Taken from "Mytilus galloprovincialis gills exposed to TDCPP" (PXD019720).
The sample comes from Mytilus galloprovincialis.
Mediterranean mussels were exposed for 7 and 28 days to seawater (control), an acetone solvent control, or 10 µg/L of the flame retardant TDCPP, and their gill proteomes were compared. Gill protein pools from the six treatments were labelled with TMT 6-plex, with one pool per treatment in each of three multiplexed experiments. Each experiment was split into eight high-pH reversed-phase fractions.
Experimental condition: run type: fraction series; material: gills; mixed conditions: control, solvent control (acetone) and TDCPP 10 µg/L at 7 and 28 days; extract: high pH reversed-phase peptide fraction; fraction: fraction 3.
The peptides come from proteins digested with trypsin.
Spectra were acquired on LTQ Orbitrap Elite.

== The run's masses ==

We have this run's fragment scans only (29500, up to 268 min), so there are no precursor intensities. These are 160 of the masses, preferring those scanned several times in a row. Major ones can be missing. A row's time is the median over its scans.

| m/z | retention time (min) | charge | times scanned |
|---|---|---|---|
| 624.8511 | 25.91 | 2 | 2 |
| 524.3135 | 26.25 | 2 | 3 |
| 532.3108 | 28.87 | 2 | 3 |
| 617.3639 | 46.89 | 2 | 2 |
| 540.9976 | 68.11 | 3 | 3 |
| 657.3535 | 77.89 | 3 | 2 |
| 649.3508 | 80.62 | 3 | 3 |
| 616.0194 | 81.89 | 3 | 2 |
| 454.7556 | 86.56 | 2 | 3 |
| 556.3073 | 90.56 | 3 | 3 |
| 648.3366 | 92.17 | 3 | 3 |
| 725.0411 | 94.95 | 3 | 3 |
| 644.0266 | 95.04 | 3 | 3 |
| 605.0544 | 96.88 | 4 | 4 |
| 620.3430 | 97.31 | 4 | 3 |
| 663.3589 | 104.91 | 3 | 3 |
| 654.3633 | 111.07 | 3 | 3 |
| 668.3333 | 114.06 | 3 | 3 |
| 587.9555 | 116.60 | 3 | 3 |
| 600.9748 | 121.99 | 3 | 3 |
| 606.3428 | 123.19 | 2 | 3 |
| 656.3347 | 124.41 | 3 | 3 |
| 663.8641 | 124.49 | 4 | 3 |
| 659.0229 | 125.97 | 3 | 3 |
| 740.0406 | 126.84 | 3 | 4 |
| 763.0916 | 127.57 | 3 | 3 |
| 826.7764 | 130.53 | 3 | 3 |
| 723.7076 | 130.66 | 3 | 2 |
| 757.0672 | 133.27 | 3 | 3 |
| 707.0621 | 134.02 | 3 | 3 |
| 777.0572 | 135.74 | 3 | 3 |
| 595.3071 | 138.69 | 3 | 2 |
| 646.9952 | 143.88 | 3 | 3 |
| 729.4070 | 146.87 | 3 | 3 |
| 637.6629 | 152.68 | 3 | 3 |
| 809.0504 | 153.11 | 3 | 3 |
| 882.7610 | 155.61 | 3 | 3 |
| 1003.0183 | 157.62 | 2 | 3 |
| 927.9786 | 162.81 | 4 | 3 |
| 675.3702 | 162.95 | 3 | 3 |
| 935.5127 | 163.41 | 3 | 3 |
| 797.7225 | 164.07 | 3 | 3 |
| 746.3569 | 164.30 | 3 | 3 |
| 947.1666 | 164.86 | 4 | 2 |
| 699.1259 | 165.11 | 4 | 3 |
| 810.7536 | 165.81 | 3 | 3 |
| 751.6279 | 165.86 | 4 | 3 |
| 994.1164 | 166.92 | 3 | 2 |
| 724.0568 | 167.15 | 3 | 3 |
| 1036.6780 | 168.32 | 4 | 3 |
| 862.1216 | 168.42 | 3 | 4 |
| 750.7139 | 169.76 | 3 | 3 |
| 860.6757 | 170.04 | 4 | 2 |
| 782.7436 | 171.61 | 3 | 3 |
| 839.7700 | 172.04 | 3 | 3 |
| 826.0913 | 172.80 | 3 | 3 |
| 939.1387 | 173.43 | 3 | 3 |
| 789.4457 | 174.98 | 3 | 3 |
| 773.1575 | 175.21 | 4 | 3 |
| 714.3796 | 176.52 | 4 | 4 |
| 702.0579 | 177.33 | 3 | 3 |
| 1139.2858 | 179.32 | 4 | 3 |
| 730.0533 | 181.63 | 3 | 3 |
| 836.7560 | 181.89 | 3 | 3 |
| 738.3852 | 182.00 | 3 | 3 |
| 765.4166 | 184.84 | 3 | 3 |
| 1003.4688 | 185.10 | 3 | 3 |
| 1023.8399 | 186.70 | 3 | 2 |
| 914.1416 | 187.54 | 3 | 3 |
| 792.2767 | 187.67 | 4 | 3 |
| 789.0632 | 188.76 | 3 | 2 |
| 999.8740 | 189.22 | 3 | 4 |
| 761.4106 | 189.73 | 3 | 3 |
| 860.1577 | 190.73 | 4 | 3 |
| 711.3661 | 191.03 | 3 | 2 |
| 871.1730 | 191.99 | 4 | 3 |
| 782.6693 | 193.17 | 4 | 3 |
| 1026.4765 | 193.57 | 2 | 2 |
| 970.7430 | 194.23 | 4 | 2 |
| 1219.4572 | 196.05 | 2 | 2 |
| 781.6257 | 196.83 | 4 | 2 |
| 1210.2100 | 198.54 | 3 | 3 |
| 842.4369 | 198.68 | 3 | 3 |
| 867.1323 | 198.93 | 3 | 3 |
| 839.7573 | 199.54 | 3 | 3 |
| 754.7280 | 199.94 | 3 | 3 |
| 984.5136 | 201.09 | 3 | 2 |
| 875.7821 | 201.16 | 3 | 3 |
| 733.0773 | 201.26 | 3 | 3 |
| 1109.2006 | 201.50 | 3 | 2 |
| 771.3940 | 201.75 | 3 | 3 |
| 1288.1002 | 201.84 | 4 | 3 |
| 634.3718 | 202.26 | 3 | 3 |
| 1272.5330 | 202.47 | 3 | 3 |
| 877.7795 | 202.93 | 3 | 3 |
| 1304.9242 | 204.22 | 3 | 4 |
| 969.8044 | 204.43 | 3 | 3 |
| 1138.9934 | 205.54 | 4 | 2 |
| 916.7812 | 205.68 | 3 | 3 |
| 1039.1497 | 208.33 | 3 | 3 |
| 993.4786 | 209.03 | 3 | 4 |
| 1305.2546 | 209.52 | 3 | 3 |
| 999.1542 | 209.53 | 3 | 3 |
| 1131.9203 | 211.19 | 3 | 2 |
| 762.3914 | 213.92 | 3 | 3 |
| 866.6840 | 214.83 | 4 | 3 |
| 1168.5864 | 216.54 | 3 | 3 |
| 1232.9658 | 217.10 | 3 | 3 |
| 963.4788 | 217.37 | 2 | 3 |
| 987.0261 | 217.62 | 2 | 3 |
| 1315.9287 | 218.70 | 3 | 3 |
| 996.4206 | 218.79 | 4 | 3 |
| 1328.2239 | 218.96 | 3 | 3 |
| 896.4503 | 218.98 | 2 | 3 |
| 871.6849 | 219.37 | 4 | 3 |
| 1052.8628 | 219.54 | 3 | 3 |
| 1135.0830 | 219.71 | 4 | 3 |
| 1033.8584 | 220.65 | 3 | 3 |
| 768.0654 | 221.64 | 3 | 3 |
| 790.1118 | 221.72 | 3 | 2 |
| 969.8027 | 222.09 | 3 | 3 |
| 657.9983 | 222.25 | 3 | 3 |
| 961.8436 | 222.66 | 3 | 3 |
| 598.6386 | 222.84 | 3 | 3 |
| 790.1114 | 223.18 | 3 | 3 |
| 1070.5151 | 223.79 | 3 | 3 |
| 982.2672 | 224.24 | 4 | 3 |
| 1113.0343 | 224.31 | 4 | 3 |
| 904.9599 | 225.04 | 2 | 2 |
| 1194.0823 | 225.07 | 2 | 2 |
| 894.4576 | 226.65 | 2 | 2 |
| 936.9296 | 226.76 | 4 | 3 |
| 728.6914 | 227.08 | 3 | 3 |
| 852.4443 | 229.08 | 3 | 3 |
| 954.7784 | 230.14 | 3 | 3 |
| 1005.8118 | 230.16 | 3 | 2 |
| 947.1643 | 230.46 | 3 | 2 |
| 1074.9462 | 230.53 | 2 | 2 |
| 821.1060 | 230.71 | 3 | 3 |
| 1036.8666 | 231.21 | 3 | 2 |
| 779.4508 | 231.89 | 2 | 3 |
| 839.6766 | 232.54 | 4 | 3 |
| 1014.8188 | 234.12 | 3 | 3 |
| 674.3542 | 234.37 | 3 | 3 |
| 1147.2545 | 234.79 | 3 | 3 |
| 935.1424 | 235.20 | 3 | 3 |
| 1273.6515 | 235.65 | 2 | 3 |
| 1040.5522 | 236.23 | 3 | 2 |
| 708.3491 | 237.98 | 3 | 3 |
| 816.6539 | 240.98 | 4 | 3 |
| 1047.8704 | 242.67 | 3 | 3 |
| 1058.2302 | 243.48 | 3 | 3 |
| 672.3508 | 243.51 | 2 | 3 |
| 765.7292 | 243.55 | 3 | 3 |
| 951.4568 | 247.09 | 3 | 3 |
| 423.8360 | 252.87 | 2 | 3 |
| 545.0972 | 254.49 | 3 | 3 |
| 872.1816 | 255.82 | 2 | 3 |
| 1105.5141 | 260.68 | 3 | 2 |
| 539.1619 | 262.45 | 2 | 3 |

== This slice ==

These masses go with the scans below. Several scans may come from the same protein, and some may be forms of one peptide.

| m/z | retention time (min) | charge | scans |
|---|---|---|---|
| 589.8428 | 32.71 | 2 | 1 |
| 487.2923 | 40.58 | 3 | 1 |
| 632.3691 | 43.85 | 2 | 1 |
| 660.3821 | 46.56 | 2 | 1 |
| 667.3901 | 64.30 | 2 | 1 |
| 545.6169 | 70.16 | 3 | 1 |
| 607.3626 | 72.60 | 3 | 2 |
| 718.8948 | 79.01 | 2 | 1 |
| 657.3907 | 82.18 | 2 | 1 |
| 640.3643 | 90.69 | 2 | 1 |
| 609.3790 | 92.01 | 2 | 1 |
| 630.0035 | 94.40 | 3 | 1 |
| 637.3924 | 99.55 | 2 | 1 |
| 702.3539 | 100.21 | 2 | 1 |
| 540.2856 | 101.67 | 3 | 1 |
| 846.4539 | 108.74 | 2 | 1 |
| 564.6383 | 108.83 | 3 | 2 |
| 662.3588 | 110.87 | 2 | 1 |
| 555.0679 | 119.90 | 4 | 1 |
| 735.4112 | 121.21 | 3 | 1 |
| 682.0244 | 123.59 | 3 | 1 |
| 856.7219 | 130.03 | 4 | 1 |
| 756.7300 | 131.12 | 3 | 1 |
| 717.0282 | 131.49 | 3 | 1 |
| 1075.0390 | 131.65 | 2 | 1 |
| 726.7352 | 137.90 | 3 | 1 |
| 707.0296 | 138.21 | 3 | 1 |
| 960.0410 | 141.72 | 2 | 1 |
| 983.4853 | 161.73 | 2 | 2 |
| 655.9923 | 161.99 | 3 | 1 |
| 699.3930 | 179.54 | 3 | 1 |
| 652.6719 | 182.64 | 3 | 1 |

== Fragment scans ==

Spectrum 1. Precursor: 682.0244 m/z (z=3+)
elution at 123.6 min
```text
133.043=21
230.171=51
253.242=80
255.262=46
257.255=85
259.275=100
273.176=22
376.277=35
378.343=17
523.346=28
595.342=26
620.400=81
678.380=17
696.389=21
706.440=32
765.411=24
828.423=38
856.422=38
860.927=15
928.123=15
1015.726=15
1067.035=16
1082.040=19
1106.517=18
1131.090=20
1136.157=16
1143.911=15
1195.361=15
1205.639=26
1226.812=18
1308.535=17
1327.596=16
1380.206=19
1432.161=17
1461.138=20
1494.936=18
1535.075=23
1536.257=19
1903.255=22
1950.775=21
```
Call: [TMT6plex]-HIDTC[Carbamidomethyl]LPQDDPFK[TMT6plex]
Certainty: high, 99%
Other contenders: n/a
Peak annotations: 376.277 (y1); 523.346 (y2); 620.400 (y3); 595.342 (b3); 696.389 (b4); 856.422 (b5); 678.380 (b4-H2O); 828.423 (a5); 133.043 (imm(C(cam))); 230.171 (whole tag)

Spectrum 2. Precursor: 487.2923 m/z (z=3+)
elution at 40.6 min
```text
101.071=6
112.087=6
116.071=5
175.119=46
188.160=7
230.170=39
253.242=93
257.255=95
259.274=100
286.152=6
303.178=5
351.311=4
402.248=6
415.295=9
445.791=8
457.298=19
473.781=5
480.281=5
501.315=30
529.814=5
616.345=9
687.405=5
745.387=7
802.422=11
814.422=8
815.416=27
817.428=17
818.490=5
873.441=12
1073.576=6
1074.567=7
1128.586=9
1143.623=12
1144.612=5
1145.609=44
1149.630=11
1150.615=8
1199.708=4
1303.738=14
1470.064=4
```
Call: [TMT6plex]-K[TMT6plex]QEDVVQR
Certainty: high, 99%
Other contenders: n/a
Peak annotations: 175.119 (y1); 303.178 (y2); 402.248 (y3); 501.315 (y4); 616.345 (y5); 745.387 (y6); 873.441 (y7); 480.281 (b4(2+)); 529.814 (b5(2+)); 286.152 (y2-NH3); 101.071 (imm(Q)); 112.087 (imm(R-NH3)); 230.170 (whole tag)

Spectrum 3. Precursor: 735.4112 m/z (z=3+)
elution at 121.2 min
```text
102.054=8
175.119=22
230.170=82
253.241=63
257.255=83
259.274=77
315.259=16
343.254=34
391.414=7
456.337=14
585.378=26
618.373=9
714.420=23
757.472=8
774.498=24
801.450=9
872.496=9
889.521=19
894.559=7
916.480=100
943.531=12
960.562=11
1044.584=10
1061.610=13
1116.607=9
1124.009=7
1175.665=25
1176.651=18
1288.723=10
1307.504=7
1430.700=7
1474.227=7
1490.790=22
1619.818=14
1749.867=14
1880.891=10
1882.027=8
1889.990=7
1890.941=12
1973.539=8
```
Call: [TMT6plex]-LIEESDINTADIK[TMT6plex]ER
Certainty: high, 99%
Other contenders: n/a
Peak annotations: 175.119 (y1); 774.498 (y4); 889.521 (y5); 960.562 (y6); 1061.610 (y7); 1175.665 (y8); 1288.723 (y9); 1490.790 (y11); 1619.818 (y12); 343.254 (b1); 456.337 (b2); 585.378 (b3); 714.420 (b4); 801.450 (b5); 916.480 (b6); 1430.700 (b11); 757.472 (y4-NH3); 872.496 (y5-NH3); 943.531 (y6-NH3); 1044.584 (y7-NH3); 315.259 (a1); 102.054 (imm(E)); 230.170 (whole tag)

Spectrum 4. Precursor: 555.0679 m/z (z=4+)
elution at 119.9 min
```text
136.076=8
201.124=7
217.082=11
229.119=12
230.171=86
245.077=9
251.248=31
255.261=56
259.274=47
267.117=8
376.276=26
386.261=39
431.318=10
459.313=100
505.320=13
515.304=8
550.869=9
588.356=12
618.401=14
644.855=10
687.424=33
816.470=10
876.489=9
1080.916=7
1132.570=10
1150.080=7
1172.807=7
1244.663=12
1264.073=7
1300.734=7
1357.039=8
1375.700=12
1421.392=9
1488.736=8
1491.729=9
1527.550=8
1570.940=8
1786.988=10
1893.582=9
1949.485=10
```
Call: TK[TMT6plex]LDELANAREELEK[TMT6plex]
Certainty: high, 99%
Other contenders: n/a
Peak annotations: 376.276 (y1); 505.320 (y2); 618.401 (y3); 876.489 (y5); 644.855 (y9(2+)); 459.313 (b2); 687.424 (b4); 816.470 (b5); 431.318 (a2); 230.171 (whole tag)

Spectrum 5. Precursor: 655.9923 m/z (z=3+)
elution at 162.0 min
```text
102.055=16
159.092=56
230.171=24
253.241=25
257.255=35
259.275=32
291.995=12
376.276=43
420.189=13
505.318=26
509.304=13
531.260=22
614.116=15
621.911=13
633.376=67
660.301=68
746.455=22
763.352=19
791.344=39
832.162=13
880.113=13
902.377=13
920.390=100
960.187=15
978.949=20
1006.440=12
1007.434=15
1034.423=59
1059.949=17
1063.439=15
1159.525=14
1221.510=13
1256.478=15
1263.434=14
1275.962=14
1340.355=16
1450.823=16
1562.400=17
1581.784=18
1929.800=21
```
Call: [TMT6plex]-DADEMENWLQEK[TMT6plex]
Certainty: high, 99%
Other contenders: n/a
Peak annotations: 376.276 (y1); 505.318 (y2); 633.376 (y3); 746.455 (y4); 531.260 (b3); 660.301 (b4); 791.344 (b5); 920.390 (b6); 1034.423 (b7); 902.377 (b6-H2O); 763.352 (a5); 1006.440 (a7); 102.055 (imm(E)); 159.092 (imm(W)); 230.171 (whole tag)

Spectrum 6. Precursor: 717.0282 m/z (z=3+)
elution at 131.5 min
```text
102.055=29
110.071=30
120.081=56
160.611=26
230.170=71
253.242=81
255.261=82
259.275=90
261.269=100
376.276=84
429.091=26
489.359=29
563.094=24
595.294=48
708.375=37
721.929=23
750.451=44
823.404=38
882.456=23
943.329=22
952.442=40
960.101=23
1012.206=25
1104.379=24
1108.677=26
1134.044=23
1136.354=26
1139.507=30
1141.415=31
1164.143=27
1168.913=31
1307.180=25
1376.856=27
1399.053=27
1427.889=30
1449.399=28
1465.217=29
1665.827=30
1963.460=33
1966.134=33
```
Call: [TMT6plex]-YSDIDEEGNFSSSIK[TMT6plex]
Certainty: high, 99%
Other contenders: n/a
Peak annotations: 376.276 (y1); 489.359 (y2); 750.451 (y5); 595.294 (b3); 708.375 (b4); 823.404 (b5); 952.442 (b6); 102.055 (imm(E)); 120.081 (imm(F)); 230.170 (whole tag)

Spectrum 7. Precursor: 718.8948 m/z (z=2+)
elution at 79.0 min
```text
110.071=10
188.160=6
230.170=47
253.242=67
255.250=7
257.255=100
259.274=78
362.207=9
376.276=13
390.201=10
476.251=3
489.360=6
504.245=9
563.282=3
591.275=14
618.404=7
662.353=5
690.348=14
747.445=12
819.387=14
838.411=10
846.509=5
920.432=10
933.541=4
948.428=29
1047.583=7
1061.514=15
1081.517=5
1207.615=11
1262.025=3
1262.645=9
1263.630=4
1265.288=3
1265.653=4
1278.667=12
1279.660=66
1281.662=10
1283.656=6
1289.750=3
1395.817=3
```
Call: [TMT6plex]-C[Carbamidomethyl]NSVEEIK[TMT6plex]
Certainty: high, 99%
Other contenders: n/a
Peak annotations: 376.276 (y1); 489.360 (y2); 618.404 (y3); 747.445 (y4); 846.509 (y5); 933.541 (y6); 1047.583 (y7); 390.201 (b1); 504.245 (b2); 591.275 (b3); 690.348 (b4); 819.387 (b5); 948.428 (b6); 1061.514 (b7); 362.207 (a1); 476.251 (a2); 563.282 (a3); 662.353 (a4); 920.432 (a6); 230.170 (whole tag)

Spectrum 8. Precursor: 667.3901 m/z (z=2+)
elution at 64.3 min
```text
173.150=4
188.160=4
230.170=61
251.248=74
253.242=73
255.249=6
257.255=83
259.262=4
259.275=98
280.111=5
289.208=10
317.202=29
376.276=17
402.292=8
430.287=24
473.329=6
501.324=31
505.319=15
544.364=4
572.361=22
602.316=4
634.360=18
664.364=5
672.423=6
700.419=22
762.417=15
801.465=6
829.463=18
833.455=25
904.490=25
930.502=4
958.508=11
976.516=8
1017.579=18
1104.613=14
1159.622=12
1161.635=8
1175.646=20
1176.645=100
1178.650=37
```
Call: [TMT6plex]-SLAAQEEK[TMT6plex]
Certainty: high, 99%
Other contenders: n/a
Peak annotations: 376.276 (y1); 505.319 (y2); 634.360 (y3); 762.417 (y4); 833.455 (y5); 904.490 (y6); 1017.579 (y7); 317.202 (b1); 430.287 (b2); 501.324 (b3); 572.361 (b4); 700.419 (b5); 829.463 (b6); 958.508 (b7); 289.208 (a1); 402.292 (a2); 473.329 (a3); 544.364 (a4); 672.423 (a5); 801.465 (a6); 230.170 (whole tag)

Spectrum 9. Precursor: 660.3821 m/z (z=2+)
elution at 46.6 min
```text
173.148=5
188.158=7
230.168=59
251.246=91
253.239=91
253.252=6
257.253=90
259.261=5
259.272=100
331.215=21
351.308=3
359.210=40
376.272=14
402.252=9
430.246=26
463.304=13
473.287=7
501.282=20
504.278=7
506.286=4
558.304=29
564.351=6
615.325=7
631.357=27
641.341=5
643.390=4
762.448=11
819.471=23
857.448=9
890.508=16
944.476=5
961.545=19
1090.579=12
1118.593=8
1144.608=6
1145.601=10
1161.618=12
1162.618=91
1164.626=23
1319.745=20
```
Call: [TMT6plex]-EAAGTPTSK[TMT6plex]
Certainty: high, 99%
Other contenders: n/a
Peak annotations: 376.272 (y1); 463.304 (y2); 564.351 (y3); 762.448 (y5); 819.471 (y6); 890.508 (y7); 961.545 (y8); 359.210 (b1); 430.246 (b2); 501.282 (b3); 558.304 (b4); 857.448 (b7); 944.476 (b8); 643.390 (y4-H2O); 641.341 (b5-H2O); 331.215 (a1); 402.252 (a2); 473.287 (a3); 1319.745 (precursor); 230.168 (whole tag)

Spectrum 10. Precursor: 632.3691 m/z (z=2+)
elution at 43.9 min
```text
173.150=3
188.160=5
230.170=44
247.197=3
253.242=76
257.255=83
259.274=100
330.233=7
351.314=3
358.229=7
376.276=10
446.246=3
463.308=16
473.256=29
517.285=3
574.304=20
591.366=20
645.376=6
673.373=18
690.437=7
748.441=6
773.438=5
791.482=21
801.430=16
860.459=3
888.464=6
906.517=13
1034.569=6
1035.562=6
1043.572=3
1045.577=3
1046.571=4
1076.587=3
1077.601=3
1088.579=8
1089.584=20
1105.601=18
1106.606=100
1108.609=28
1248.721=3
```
Call: [TMT6plex]-QDTVQSK[TMT6plex]
Certainty: high, 99%
Other contenders: n/a
Peak annotations: 376.276 (y1); 463.308 (y2); 591.366 (y3); 690.437 (y4); 791.482 (y5); 906.517 (y6); 358.229 (b1); 473.256 (b2); 574.304 (b3); 673.373 (b4); 801.430 (b5); 888.464 (b6); 330.233 (a1); 645.376 (a4); 773.438 (a5); 230.170 (whole tag)

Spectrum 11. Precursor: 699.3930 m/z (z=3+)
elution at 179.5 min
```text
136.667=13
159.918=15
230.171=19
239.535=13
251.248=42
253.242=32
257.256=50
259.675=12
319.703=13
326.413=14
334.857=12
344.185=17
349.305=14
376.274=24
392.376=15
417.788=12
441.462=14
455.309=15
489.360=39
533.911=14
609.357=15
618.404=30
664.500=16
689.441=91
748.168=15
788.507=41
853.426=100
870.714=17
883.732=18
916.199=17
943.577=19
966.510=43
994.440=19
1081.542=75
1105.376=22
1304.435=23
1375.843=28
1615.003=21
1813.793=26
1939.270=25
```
Call: [TMT6plex]-HELEDLDQVVAELK[TMT6plex]
Certainty: high, 99%
Other contenders: n/a
Peak annotations: 376.274 (y1); 489.360 (y2); 618.404 (y3); 689.441 (y4); 788.507 (y5); 609.357 (b3); 853.426 (b5); 966.510 (b6); 1081.542 (b7); 230.171 (whole tag)

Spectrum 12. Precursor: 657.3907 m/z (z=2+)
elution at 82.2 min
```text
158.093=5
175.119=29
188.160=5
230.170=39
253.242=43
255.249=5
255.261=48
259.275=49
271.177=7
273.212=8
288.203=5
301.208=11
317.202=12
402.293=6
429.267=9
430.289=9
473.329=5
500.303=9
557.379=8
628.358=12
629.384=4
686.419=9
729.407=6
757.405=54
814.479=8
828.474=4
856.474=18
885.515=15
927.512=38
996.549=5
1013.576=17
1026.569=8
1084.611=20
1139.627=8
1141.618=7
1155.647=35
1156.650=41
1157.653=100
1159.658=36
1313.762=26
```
Call: [TMT6plex]-AQAQEVAVLR
Certainty: high, 99%
Other contenders: n/a
Peak annotations: 175.119 (y1); 288.203 (y2); 557.379 (y5); 686.419 (y6); 814.479 (y7); 885.515 (y8); 1013.576 (y9); 301.208 (b1); 429.267 (b2); 500.303 (b3); 628.358 (b4); 757.405 (b5); 856.474 (b6); 927.512 (b7); 158.093 (y1-NH3); 271.177 (y2-NH3); 996.549 (y9-NH3); 273.212 (a1); 729.407 (a5); 828.474 (a6); 230.170 (whole tag)

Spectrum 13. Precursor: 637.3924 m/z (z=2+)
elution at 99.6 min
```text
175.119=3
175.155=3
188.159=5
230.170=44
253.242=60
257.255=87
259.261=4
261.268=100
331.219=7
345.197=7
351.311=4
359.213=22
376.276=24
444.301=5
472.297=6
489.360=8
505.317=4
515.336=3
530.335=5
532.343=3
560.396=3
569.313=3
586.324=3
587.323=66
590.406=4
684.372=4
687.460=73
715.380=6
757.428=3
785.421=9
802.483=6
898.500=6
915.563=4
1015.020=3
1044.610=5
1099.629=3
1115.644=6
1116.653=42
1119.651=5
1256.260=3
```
Call: [TMT6plex]-EIDPTIK[TMT6plex]
Certainty: fairly high, 90%
Other contenders: n/a
Peak annotations: 376.276 (y1); 489.360 (y2); 590.406 (y3); 687.460 (y4); 802.483 (y5); 915.563 (y6); 359.213 (b1); 472.297 (b2); 587.323 (b3); 684.372 (b4); 785.421 (b5); 898.500 (b6); 569.313 (b3-H2O); 331.219 (a1); 444.301 (a2); 757.428 (a5); 230.170 (whole tag)

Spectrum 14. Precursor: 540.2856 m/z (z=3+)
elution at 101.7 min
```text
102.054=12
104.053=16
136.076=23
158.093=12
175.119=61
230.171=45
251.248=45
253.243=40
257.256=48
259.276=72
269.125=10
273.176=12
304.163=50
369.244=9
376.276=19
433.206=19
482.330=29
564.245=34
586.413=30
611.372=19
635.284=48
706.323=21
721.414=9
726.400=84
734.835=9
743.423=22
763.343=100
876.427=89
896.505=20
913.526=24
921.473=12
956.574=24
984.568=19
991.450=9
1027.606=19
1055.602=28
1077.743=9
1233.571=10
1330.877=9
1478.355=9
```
Call: [TMT6plex]-RIEDLGAAMEER
Certainty: high, 99%
Other contenders: n/a
Peak annotations: 175.119 (y1); 304.163 (y2); 433.206 (y3); 564.245 (y4); 635.284 (y5); 706.323 (y6); 763.343 (y7); 876.427 (y8); 991.450 (y9); 1233.571 (y11); 743.423 (b4); 913.526 (b6); 984.568 (b7); 1055.602 (b8); 158.093 (y1-NH3); 482.330 (b2-NH3); 611.372 (b3-NH3); 726.400 (b4-NH3); 896.505 (b6-NH3); 956.574 (a7); 1027.606 (a8); 102.054 (imm(E)); 104.053 (imm(M)); 230.171 (whole tag)

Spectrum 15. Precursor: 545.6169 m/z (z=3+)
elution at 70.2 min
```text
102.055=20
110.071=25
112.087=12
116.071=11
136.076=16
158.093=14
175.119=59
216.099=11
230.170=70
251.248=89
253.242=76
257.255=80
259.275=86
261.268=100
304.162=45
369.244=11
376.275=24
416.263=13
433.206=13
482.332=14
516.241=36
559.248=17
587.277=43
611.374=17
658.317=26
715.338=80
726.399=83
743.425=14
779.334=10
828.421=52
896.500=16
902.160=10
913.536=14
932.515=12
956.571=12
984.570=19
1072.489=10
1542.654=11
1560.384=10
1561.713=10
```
Relative to scan 14, the neutral mass is about 15.99 Da heavier. The peaks in common include scan 14's b4, b6, b7, y1, y2 and y3. Shifted by that mass: scan 14's y7 to 779.334.
Call: [TMT6plex]-RIEDLGAAM[Oxidation]EER
Certainty: high, 99%
Other contenders: n/a
Peak annotations: 175.119 (y1); 304.162 (y2); 433.206 (y3); 779.334 (y7); 743.425 (b4); 913.536 (b6); 984.570 (b7); 158.093 (y1-NH3); 516.241 (y4-CH4SO); 587.277 (y5-CH4SO); 658.317 (y6-CH4SO); 715.338 (y7-CH4SO); 828.421 (y8-CH4SO); 1072.489 (y10-CH4SO); 482.332 (b2-NH3); 611.374 (b3-NH3); 726.399 (b4-NH3); 896.500 (b6-NH3); 956.571 (a7); 102.055 (imm(E)); 112.087 (imm(R-NH3)); 230.170 (whole tag)

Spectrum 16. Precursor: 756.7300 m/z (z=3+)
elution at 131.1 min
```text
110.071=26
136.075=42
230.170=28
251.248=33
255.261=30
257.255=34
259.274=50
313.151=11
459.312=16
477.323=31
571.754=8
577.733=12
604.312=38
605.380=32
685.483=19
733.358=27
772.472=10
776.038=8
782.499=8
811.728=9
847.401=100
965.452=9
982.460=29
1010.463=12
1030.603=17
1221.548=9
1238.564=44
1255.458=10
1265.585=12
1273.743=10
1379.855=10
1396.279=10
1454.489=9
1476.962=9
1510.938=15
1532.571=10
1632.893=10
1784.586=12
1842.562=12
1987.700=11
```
Call: [TMT6plex]-TASDENYLDPTNLQTK[TMT6plex]
Certainty: fairly high, 90%
Other contenders: n/a
Peak annotations: 477.323 (y2); 605.380 (y3); 1030.603 (y7); 604.312 (b4); 733.358 (b5); 847.401 (b6); 1010.463 (b7); 1238.564 (b9); 459.312 (y2-H2O); 1221.548 (b9-NH3); 313.151 (internal PTN); 136.075 (imm(Y)); 230.170 (whole tag)

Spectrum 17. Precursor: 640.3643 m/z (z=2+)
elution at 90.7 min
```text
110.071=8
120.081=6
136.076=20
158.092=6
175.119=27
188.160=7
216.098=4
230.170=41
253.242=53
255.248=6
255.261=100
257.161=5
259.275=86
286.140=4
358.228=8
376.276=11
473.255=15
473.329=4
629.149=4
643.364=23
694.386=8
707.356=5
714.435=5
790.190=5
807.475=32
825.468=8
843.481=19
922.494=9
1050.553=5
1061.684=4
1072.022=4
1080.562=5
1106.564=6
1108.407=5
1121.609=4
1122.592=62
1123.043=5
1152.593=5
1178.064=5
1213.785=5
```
Call: [TMT6plex]-QDIGVTYVR
Certainty: high, 99%
Other contenders: n/a
Peak annotations: 175.119 (y1); 694.386 (y6); 807.475 (y7); 922.494 (y8); 358.228 (b1); 473.255 (b2); 643.364 (b4); 843.481 (b6); 158.092 (y1-NH3); 257.161 (y2-NH3); 825.468 (b6-H2O); 286.140 (internal DIG); 136.076 (imm(Y)); 230.170 (whole tag)

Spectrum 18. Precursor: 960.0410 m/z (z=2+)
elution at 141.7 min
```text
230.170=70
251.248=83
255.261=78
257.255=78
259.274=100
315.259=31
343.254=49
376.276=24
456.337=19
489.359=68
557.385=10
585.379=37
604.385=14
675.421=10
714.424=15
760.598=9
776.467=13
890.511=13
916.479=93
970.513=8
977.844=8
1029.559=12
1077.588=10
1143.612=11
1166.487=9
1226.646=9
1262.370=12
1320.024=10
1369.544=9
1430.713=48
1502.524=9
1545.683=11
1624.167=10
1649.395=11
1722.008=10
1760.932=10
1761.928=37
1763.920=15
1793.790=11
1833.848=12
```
Relative to scan 3, this peptide measures about 285.14 Da lighter. The peaks in common include that scan's b1, b2, b3, b4, b6 and b11. Shifted by that mass: scan 3's y4 to 489.359 (y2 here), y5 to 604.385 (y3 here), y6 to 675.421 (y4 here), y7 to 776.467 (y5 here), y8 to 890.511 (y6 here).
Call: [TMT6plex]-LIEESDINTADIK[TMT6plex]
Certainty: high, 99%
Other contenders: n/a
Peak annotations: 376.276 (y1); 489.359 (y2); 604.385 (y3); 675.421 (y4); 776.467 (y5); 890.511 (y6); 343.254 (b1); 456.337 (b2); 585.379 (b3); 714.424 (b4); 916.479 (b6); 1029.559 (b7); 1143.612 (b8); 1430.713 (b11); 1226.646 (b9-H2O); 315.259 (a1); 557.385 (a3); 230.170 (whole tag)

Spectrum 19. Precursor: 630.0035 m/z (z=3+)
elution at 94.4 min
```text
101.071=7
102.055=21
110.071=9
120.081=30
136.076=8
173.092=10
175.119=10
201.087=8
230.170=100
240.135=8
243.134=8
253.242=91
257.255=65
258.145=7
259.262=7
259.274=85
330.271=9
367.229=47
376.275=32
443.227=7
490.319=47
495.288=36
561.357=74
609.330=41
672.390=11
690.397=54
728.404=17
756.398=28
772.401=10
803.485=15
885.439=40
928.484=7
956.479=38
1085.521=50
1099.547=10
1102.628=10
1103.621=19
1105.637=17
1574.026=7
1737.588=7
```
Call: [TMT6plex]-HQNFEAELEANK[TMT6plex]
Certainty: high, 99%
Other contenders: n/a
Peak annotations: 376.275 (y1); 490.319 (y2); 561.357 (y3); 690.397 (y4); 803.485 (y5); 367.229 (b1); 495.288 (b2); 609.330 (b3); 756.398 (b4); 885.439 (b5); 443.227 (b5(2+)); 956.479 (b6); 1085.521 (b7); 672.390 (y4-H2O); 728.404 (a4); 928.484 (a6); 173.092 (internal EA-CO); 201.087 (internal EA); 243.134 (internal EL); 101.071 (imm(Q)); 102.055 (imm(E)); 110.071 (imm(H)); 120.081 (imm(F)); 230.170 (whole tag)

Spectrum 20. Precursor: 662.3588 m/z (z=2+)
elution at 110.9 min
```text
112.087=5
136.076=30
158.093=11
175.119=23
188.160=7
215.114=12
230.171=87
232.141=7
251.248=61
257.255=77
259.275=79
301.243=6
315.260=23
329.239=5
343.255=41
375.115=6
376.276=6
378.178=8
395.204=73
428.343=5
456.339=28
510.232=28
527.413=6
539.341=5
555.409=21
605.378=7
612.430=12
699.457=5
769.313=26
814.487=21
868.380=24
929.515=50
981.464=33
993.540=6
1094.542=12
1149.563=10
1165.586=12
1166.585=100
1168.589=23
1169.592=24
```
Call: [TMT6plex]-LLVGSDDYGR
Certainty: high, 99%
Other contenders: n/a
Peak annotations: 175.119 (y1); 232.141 (y2); 395.204 (y3); 510.232 (y4); 769.313 (y7); 868.380 (y8); 981.464 (y9); 343.255 (b1); 456.339 (b2); 555.409 (b3); 612.430 (b4); 699.457 (b5); 814.487 (b6); 929.515 (b7); 158.093 (y1-NH3); 215.114 (y2-NH3); 378.178 (y3-NH3); 315.260 (a1); 428.343 (a2); 527.413 (a3); 375.115 (internal GSDD); 112.087 (imm(R-NH3)); 136.076 (imm(Y)); 230.171 (whole tag)

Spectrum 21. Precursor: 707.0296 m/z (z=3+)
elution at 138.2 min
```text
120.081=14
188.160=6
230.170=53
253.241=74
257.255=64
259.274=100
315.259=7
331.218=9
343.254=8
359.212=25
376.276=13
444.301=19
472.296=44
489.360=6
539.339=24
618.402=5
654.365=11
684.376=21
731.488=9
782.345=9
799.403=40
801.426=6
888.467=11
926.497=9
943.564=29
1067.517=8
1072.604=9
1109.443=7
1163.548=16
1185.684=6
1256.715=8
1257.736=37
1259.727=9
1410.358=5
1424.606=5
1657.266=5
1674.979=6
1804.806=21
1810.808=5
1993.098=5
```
Call: [TMT6plex]-ELPDDERFSFDYK[TMT6plex]
Certainty: high, 99%
Other contenders: n/a
Peak annotations: 376.276 (y1); 539.339 (y2); 654.365 (y3); 801.426 (y4); 888.467 (y5); 359.212 (b1); 472.296 (b2); 684.376 (b4); 799.403 (b5); 1067.517 (b7-NH3); 331.218 (a1); 444.301 (a2); 120.081 (imm(F)); 230.170 (whole tag)
Likely also present: [TMT6plex]-LEPDIELK[TMT6plex]/2 at m/z 707.93, with 489.360 (y2); 618.402 (y3); 731.488 (y4); 926.497 (b6); 943.564 (y6); 1072.604 (y7)

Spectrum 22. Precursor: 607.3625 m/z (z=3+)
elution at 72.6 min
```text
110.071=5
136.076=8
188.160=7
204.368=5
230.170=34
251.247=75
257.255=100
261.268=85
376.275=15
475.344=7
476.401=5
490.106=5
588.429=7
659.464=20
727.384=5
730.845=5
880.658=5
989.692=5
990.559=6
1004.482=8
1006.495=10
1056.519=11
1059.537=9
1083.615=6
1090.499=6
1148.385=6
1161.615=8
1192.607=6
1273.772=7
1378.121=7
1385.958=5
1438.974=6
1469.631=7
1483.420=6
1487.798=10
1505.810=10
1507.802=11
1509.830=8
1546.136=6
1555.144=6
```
Call: [TMT6plex]-QK[TMT6plex]DESDAIVK[TMT6plex]
Certainty: fairly high, 90%
Other contenders: n/a
Peak annotations: 376.275 (y1); 475.344 (y2); 588.429 (y3); 659.464 (y4); 990.559 (y7); 1161.615 (b6); 230.170 (whole tag)

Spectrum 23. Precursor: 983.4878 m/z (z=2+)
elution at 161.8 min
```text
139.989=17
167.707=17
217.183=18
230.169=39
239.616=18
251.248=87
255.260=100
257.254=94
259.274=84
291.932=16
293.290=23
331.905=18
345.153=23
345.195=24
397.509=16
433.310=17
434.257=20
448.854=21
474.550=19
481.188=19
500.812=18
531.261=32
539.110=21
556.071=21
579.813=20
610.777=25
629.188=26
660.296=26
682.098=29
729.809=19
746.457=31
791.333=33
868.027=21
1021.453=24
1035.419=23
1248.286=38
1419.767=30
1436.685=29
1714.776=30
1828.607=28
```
The same neutral mass as scan 5, in a different charge state and at about the same time. Recurring here: scan 5's b3, b4, b5 and y4.
Call: [TMT6plex]-DADEMENWLQEK[TMT6plex]
Certainty: fairly high, 90%
Other contenders: n/a
Peak annotations: 746.457 (y4); 345.195 (b1); 531.261 (b3); 660.296 (b4); 791.333 (b5); 579.813 (y7-NH3(2+)); 230.169 (whole tag)

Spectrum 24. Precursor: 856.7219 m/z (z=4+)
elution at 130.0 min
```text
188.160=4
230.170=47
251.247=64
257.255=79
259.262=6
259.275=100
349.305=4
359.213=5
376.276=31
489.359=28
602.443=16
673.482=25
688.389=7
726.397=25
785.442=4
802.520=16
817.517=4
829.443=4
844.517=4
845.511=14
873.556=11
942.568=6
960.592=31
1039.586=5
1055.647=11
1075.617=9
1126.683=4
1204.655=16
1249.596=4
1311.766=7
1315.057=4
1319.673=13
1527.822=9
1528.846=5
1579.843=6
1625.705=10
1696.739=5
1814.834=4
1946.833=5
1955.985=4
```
Call: [TMT6plex]-EK[TMT6plex]EPIAANTDYGK[TMT6plex]DEDSAEALLK[TMT6plex]
Certainty: high, 99%
Other contenders: n/a
Peak annotations: 376.276 (y1); 489.359 (y2); 602.443 (y3); 673.482 (y4); 802.520 (y5); 873.556 (y6); 960.592 (y7); 1075.617 (y8); 1204.655 (y9); 1319.673 (y10); 359.213 (b1); 845.511 (b3); 942.568 (b4); 1055.647 (b5); 1126.683 (b6); 1311.766 (b8); 1527.822 (b10); 817.517 (a3); 230.170 (whole tag)

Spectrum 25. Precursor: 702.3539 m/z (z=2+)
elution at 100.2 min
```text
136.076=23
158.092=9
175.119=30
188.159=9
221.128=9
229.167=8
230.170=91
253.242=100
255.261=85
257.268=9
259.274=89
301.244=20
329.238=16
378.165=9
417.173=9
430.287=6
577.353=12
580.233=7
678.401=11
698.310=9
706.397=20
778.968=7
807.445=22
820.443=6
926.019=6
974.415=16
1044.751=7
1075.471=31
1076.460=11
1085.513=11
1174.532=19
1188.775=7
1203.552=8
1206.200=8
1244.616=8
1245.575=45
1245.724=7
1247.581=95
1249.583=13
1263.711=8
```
Call: [TMT6plex]-VTFETYSGDR
Certainty: high, 99%
Other contenders: n/a
Peak annotations: 175.119 (y1); 698.310 (y6); 974.415 (y8); 1075.471 (y9); 329.238 (b1); 430.287 (b2); 577.353 (b3); 706.397 (b4); 807.445 (b5); 158.092 (y1-NH3); 417.173 (y4-NH3); 580.233 (y5-NH3); 301.244 (a1); 678.401 (a4); 378.165 (internal TFE); 136.076 (imm(Y)); 230.170 (whole tag)

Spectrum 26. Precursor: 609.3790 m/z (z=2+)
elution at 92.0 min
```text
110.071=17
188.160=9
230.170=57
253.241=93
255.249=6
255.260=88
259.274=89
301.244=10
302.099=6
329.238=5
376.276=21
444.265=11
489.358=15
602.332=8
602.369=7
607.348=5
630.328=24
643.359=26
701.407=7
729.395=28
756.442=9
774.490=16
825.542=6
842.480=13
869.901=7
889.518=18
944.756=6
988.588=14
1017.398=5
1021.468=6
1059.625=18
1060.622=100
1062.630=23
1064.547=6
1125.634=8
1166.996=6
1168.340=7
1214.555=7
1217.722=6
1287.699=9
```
Call: [TMT6plex]-VDGEVIK[TMT6plex]
Certainty: high, 98%
Other contenders: n/a
Peak annotations: 376.276 (y1); 489.358 (y2); 774.490 (y5); 889.518 (y6); 329.238 (b1); 444.265 (b2); 630.328 (b4); 729.395 (b5); 842.480 (b6); 301.244 (a1); 602.332 (a4); 230.170 (whole tag)

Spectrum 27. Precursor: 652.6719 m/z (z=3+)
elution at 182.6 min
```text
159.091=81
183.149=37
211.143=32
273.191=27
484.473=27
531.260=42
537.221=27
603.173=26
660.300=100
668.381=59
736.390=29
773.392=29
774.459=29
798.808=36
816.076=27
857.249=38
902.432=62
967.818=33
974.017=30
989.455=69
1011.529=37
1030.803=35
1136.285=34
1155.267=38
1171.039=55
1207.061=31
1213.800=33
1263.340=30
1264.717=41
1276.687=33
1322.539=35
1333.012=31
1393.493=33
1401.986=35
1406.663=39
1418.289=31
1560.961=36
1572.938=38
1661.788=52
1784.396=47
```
Call: [TMT6plex]-DADELESWIYEK[TMT6plex]
Certainty: high, 99%
Other contenders: n/a
Peak annotations: 668.381 (y3); 531.260 (b3); 660.300 (b4); 773.392 (b5); 902.432 (b6); 989.455 (b7); 159.091 (imm(W))

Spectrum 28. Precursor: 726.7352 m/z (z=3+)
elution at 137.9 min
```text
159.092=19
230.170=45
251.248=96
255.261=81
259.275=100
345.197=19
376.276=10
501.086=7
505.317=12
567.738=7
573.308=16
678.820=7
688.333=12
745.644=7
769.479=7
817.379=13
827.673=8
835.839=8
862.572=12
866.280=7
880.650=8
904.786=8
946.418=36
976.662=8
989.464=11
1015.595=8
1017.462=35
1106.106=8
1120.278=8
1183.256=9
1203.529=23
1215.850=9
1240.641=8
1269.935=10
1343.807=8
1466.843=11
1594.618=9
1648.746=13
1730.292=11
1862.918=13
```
Call: [TMT6plex]-DIDDEEAWIK[TMT6plex]EK[TMT6plex]
Certainty: high, 99%
Other contenders: n/a
Peak annotations: 376.276 (y1); 505.317 (y2); 862.572 (y3); 345.197 (b1); 573.308 (b3); 688.333 (b4); 817.379 (b5); 946.418 (b6); 1017.462 (b7); 1203.529 (b8); 1343.807 (y7-H2O); 989.464 (a7); 159.092 (imm(W)); 230.170 (whole tag)

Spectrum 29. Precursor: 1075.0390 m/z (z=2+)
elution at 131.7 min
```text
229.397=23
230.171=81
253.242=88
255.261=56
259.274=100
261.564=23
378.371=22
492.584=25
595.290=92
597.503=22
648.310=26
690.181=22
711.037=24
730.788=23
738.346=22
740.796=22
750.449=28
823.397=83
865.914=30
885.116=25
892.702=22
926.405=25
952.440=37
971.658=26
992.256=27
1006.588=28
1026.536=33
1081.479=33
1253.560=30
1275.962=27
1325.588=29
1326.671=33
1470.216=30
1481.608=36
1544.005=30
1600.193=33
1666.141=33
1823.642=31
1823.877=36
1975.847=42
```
Same neutral mass as scan 6, at another charge and at about the same time. Shared peaks include that scan's b3, b5, b6 and y5.
Call: [TMT6plex]-YSDIDEEGNFSSSIK[TMT6plex]
Certainty: fairly high, 90%
Other contenders: n/a
Peak annotations: 750.449 (y5); 1326.671 (y10); 595.290 (b3); 823.397 (b5); 952.440 (b6); 1081.479 (b7); 230.171 (whole tag)

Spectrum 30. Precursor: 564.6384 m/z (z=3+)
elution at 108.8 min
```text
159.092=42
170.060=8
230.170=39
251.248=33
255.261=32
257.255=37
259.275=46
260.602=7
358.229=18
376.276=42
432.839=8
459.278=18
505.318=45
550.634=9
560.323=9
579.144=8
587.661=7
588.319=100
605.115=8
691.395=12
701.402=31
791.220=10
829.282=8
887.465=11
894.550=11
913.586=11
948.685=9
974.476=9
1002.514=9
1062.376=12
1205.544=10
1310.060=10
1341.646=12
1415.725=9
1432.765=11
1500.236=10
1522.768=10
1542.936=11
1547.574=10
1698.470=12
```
Call: [TMT6plex]-QTEIADNWEK[TMT6plex]
Certainty: high, 99%
Other contenders: n/a
Peak annotations: 376.276 (y1); 505.318 (y2); 691.395 (y3); 358.229 (b1); 459.278 (b2); 588.319 (b3); 701.402 (b4); 887.465 (b6); 974.476 (y6-NH3); 560.323 (a3); 159.092 (imm(W)); 230.170 (whole tag)

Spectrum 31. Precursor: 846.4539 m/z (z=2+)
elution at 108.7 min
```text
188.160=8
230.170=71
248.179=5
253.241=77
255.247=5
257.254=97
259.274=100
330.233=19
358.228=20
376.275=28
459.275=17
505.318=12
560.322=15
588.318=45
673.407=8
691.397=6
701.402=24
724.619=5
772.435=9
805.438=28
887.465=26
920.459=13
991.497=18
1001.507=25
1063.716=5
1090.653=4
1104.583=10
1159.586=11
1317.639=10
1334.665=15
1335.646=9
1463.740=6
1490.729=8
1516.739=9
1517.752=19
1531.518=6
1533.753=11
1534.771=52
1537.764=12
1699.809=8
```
The same neutral mass as scan 30, in a different charge state and at about the same time. The peaks in common include that scan's b1, b2, b3, b4, b6, y1, y2 and y3.
Call: [TMT6plex]-QTEIADNWEK[TMT6plex]
Certainty: high, 99%
Other contenders: n/a
Peak annotations: 376.275 (y1); 505.318 (y2); 691.397 (y3); 805.438 (y4); 920.459 (y5); 991.497 (y6); 1104.583 (y7); 1334.665 (y9); 358.228 (b1); 459.275 (b2); 588.318 (b3); 701.402 (b4); 772.435 (b5); 887.465 (b6); 1001.507 (b7); 1317.639 (y9-NH3); 330.233 (a1); 560.322 (a3); 673.407 (a4); 230.170 (whole tag)

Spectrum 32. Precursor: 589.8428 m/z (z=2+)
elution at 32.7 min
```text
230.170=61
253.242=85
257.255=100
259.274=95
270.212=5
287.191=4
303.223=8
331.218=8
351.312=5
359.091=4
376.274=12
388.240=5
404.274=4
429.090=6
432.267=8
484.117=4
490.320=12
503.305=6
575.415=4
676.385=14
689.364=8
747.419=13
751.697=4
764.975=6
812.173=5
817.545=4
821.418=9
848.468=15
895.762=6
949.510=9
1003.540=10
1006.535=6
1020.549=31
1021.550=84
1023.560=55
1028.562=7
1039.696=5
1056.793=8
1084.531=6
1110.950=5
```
Call: [TMT6plex]-TTAGENK[TMT6plex]
Certainty: fairly high, 90%
Other contenders: n/a
Peak annotations: 376.274 (y1); 490.320 (y2); 676.385 (y4); 747.419 (y5); 848.468 (y6); 331.218 (b1); 432.267 (b2); 503.305 (b3); 689.364 (b5); 303.223 (a1); 404.274 (a2); 230.170 (whole tag)

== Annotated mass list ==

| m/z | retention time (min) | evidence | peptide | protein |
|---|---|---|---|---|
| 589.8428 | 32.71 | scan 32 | [TMT6plex]-TTAGENK[TMT6plex] | Pre-mRNA-processing-splicing factor 8 (A0A8B6ECQ3) |
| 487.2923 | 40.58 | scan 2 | [TMT6plex]-K[TMT6plex]QEDVVQR | Spectrin alpha (A0A8B6D810) |
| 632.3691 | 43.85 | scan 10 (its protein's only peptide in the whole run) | [TMT6plex]-QDTVQSK[TMT6plex] | Protein DEK (A0A8B6DCF7) (rests on one peptide) |
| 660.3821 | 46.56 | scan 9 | [TMT6plex]-EAAGTPTSK[TMT6plex] | Centrosomal protein CEP135 (A0A8B6DNA3) |
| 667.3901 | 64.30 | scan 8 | [TMT6plex]-SLAAQEEK[TMT6plex] | Spectrin alpha (A0A8B6D810) |
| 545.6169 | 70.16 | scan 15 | [TMT6plex]-RIEDLGAAM[Oxidation]EER | Spectrin alpha (A0A8B6D810) |
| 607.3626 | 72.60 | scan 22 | [TMT6plex]-QK[TMT6plex]DESDAIVK[TMT6plex] | Centrosomal protein CEP135 (A0A8B6DNA3) |
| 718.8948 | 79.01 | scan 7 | [TMT6plex]-C[Carbamidomethyl]NSVEEIK[TMT6plex] | Spectrin alpha (A0A8B6D810) |
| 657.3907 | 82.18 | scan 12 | [TMT6plex]-AQAQEVAVLR | Cilia- and flagella-associated protein 43 (A0A8B6DYY6) |
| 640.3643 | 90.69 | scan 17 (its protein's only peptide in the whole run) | [TMT6plex]-QDIGVTYVR | Short-chain collagen C4-like (A0A8B6FVX1) (rests on one peptide) |
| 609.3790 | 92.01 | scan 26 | [TMT6plex]-VDGEVIK[TMT6plex] | Cilia- and flagella-associated protein 43 (A0A8B6DYY6) |
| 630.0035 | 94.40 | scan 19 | [TMT6plex]-HQNFEAELEANK[TMT6plex] | Spectrin alpha (A0A8B6D810) |
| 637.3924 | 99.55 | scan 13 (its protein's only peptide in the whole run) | [TMT6plex]-EIDPTIK[TMT6plex] | Integrin alpha 6 (A0A8B6EP64) (rests on one peptide) |
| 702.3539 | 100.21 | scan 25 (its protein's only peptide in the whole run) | [TMT6plex]-VTFETYSGDR | MYCBP-associated protein (A0A8B6BIY8) (rests on one peptide) |
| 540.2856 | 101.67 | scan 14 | [TMT6plex]-RIEDLGAAMEER | Spectrin alpha (A0A8B6D810) |
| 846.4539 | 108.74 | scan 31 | [TMT6plex]-QTEIADNWEK[TMT6plex] | Spectrin alpha (A0A8B6D810) |
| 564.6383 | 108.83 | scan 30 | [TMT6plex]-QTEIADNWEK[TMT6plex] | Spectrin alpha (A0A8B6D810) |
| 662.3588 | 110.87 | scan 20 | [TMT6plex]-LLVGSDDYGR | Spectrin alpha (A0A8B6D810) |
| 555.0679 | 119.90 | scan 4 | TK[TMT6plex]LDELANAREELEK[TMT6plex] | Spectrin alpha (A0A8B6D810) |
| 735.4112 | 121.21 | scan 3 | [TMT6plex]-LIEESDINTADIK[TMT6plex]ER | Spectrin alpha (A0A8B6D810) |
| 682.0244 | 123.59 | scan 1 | [TMT6plex]-HIDTC[Carbamidomethyl]LPQDDPFK[TMT6plex] | Arachidonate 5-lipoxygenase (A0A8B6CA31) |
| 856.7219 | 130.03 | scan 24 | [TMT6plex]-EK[TMT6plex]EPIAANTDYGK[TMT6plex]DEDSAEALLK[TMT6plex] | Spectrin alpha (A0A8B6D810) |
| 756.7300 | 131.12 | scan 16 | [TMT6plex]-TASDENYLDPTNLQTK[TMT6plex] | Spectrin alpha (A0A8B6D810) |
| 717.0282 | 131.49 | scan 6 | [TMT6plex]-YSDIDEEGNFSSSIK[TMT6plex] | Acyl-coenzyme A oxidase (A0A8B6F498) |
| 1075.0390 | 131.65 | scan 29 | [TMT6plex]-YSDIDEEGNFSSSIK[TMT6plex] | Acyl-coenzyme A oxidase (A0A8B6F498) |
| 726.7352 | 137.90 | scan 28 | [TMT6plex]-DIDDEEAWIK[TMT6plex]EK[TMT6plex] | Spectrin alpha (A0A8B6D810) |
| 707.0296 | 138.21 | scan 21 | [TMT6plex]-ELPDDERFSFDYK[TMT6plex] | Arachidonate 5-lipoxygenase (A0A8B6CA31) |
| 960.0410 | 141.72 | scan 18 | [TMT6plex]-LIEESDINTADIK[TMT6plex] | Spectrin alpha (A0A8B6D810) |
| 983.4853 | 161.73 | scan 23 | [TMT6plex]-DADEMENWLQEK[TMT6plex] | Spectrin alpha (A0A8B6D810) |
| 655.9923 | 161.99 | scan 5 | [TMT6plex]-DADEMENWLQEK[TMT6plex] | Spectrin alpha (A0A8B6D810) |
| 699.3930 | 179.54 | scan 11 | [TMT6plex]-HELEDLDQVVAELK[TMT6plex] | Centrosomal protein CEP135 (A0A8B6DNA3) |
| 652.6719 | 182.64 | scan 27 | [TMT6plex]-DADELESWIYEK[TMT6plex] | Spectrin alpha (A0A8B6D810) |

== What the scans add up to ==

- Scans 1 and 21: 2 peptides of Arachidonate 5-lipoxygenase (MGAL_10B062342, A0A8B6CA31). These scans cover residues 115-127 and 156-168 of its 355 residues.
- Scans 2, 3, 4, 5, 7, 8, 14, 15, 16, 18, 19, 20, 23, 24, 27, 28, 30 and 31: 15 peptides of Spectrin alpha (MGAL_10B045158, A0A8B6D810). These scans cover residues 55-66, 339-348, 518-525, 598-613, 617-628, 767-774, 917-939, 1377-1391, 1516-1527, 1729-1740, 1742-1751, 1787-1801, 2077-2084 and 2215-2226 of its 2423 residues.
- Scans 9, 11 and 22: 3 peptides of Centrosomal protein CEP135 (MGAL_10B079780, A0A8B6DNA3). These scans cover residues 96-105, 368-381 and 512-520 of its 566 residues.
- Scans 12 and 26: 2 peptides of Cilia- and flagella-associated protein 43 (MGAL_10B058930, A0A8B6DYY6). These scans cover residues 268-274 and 1704-1713 of its 1732 residues.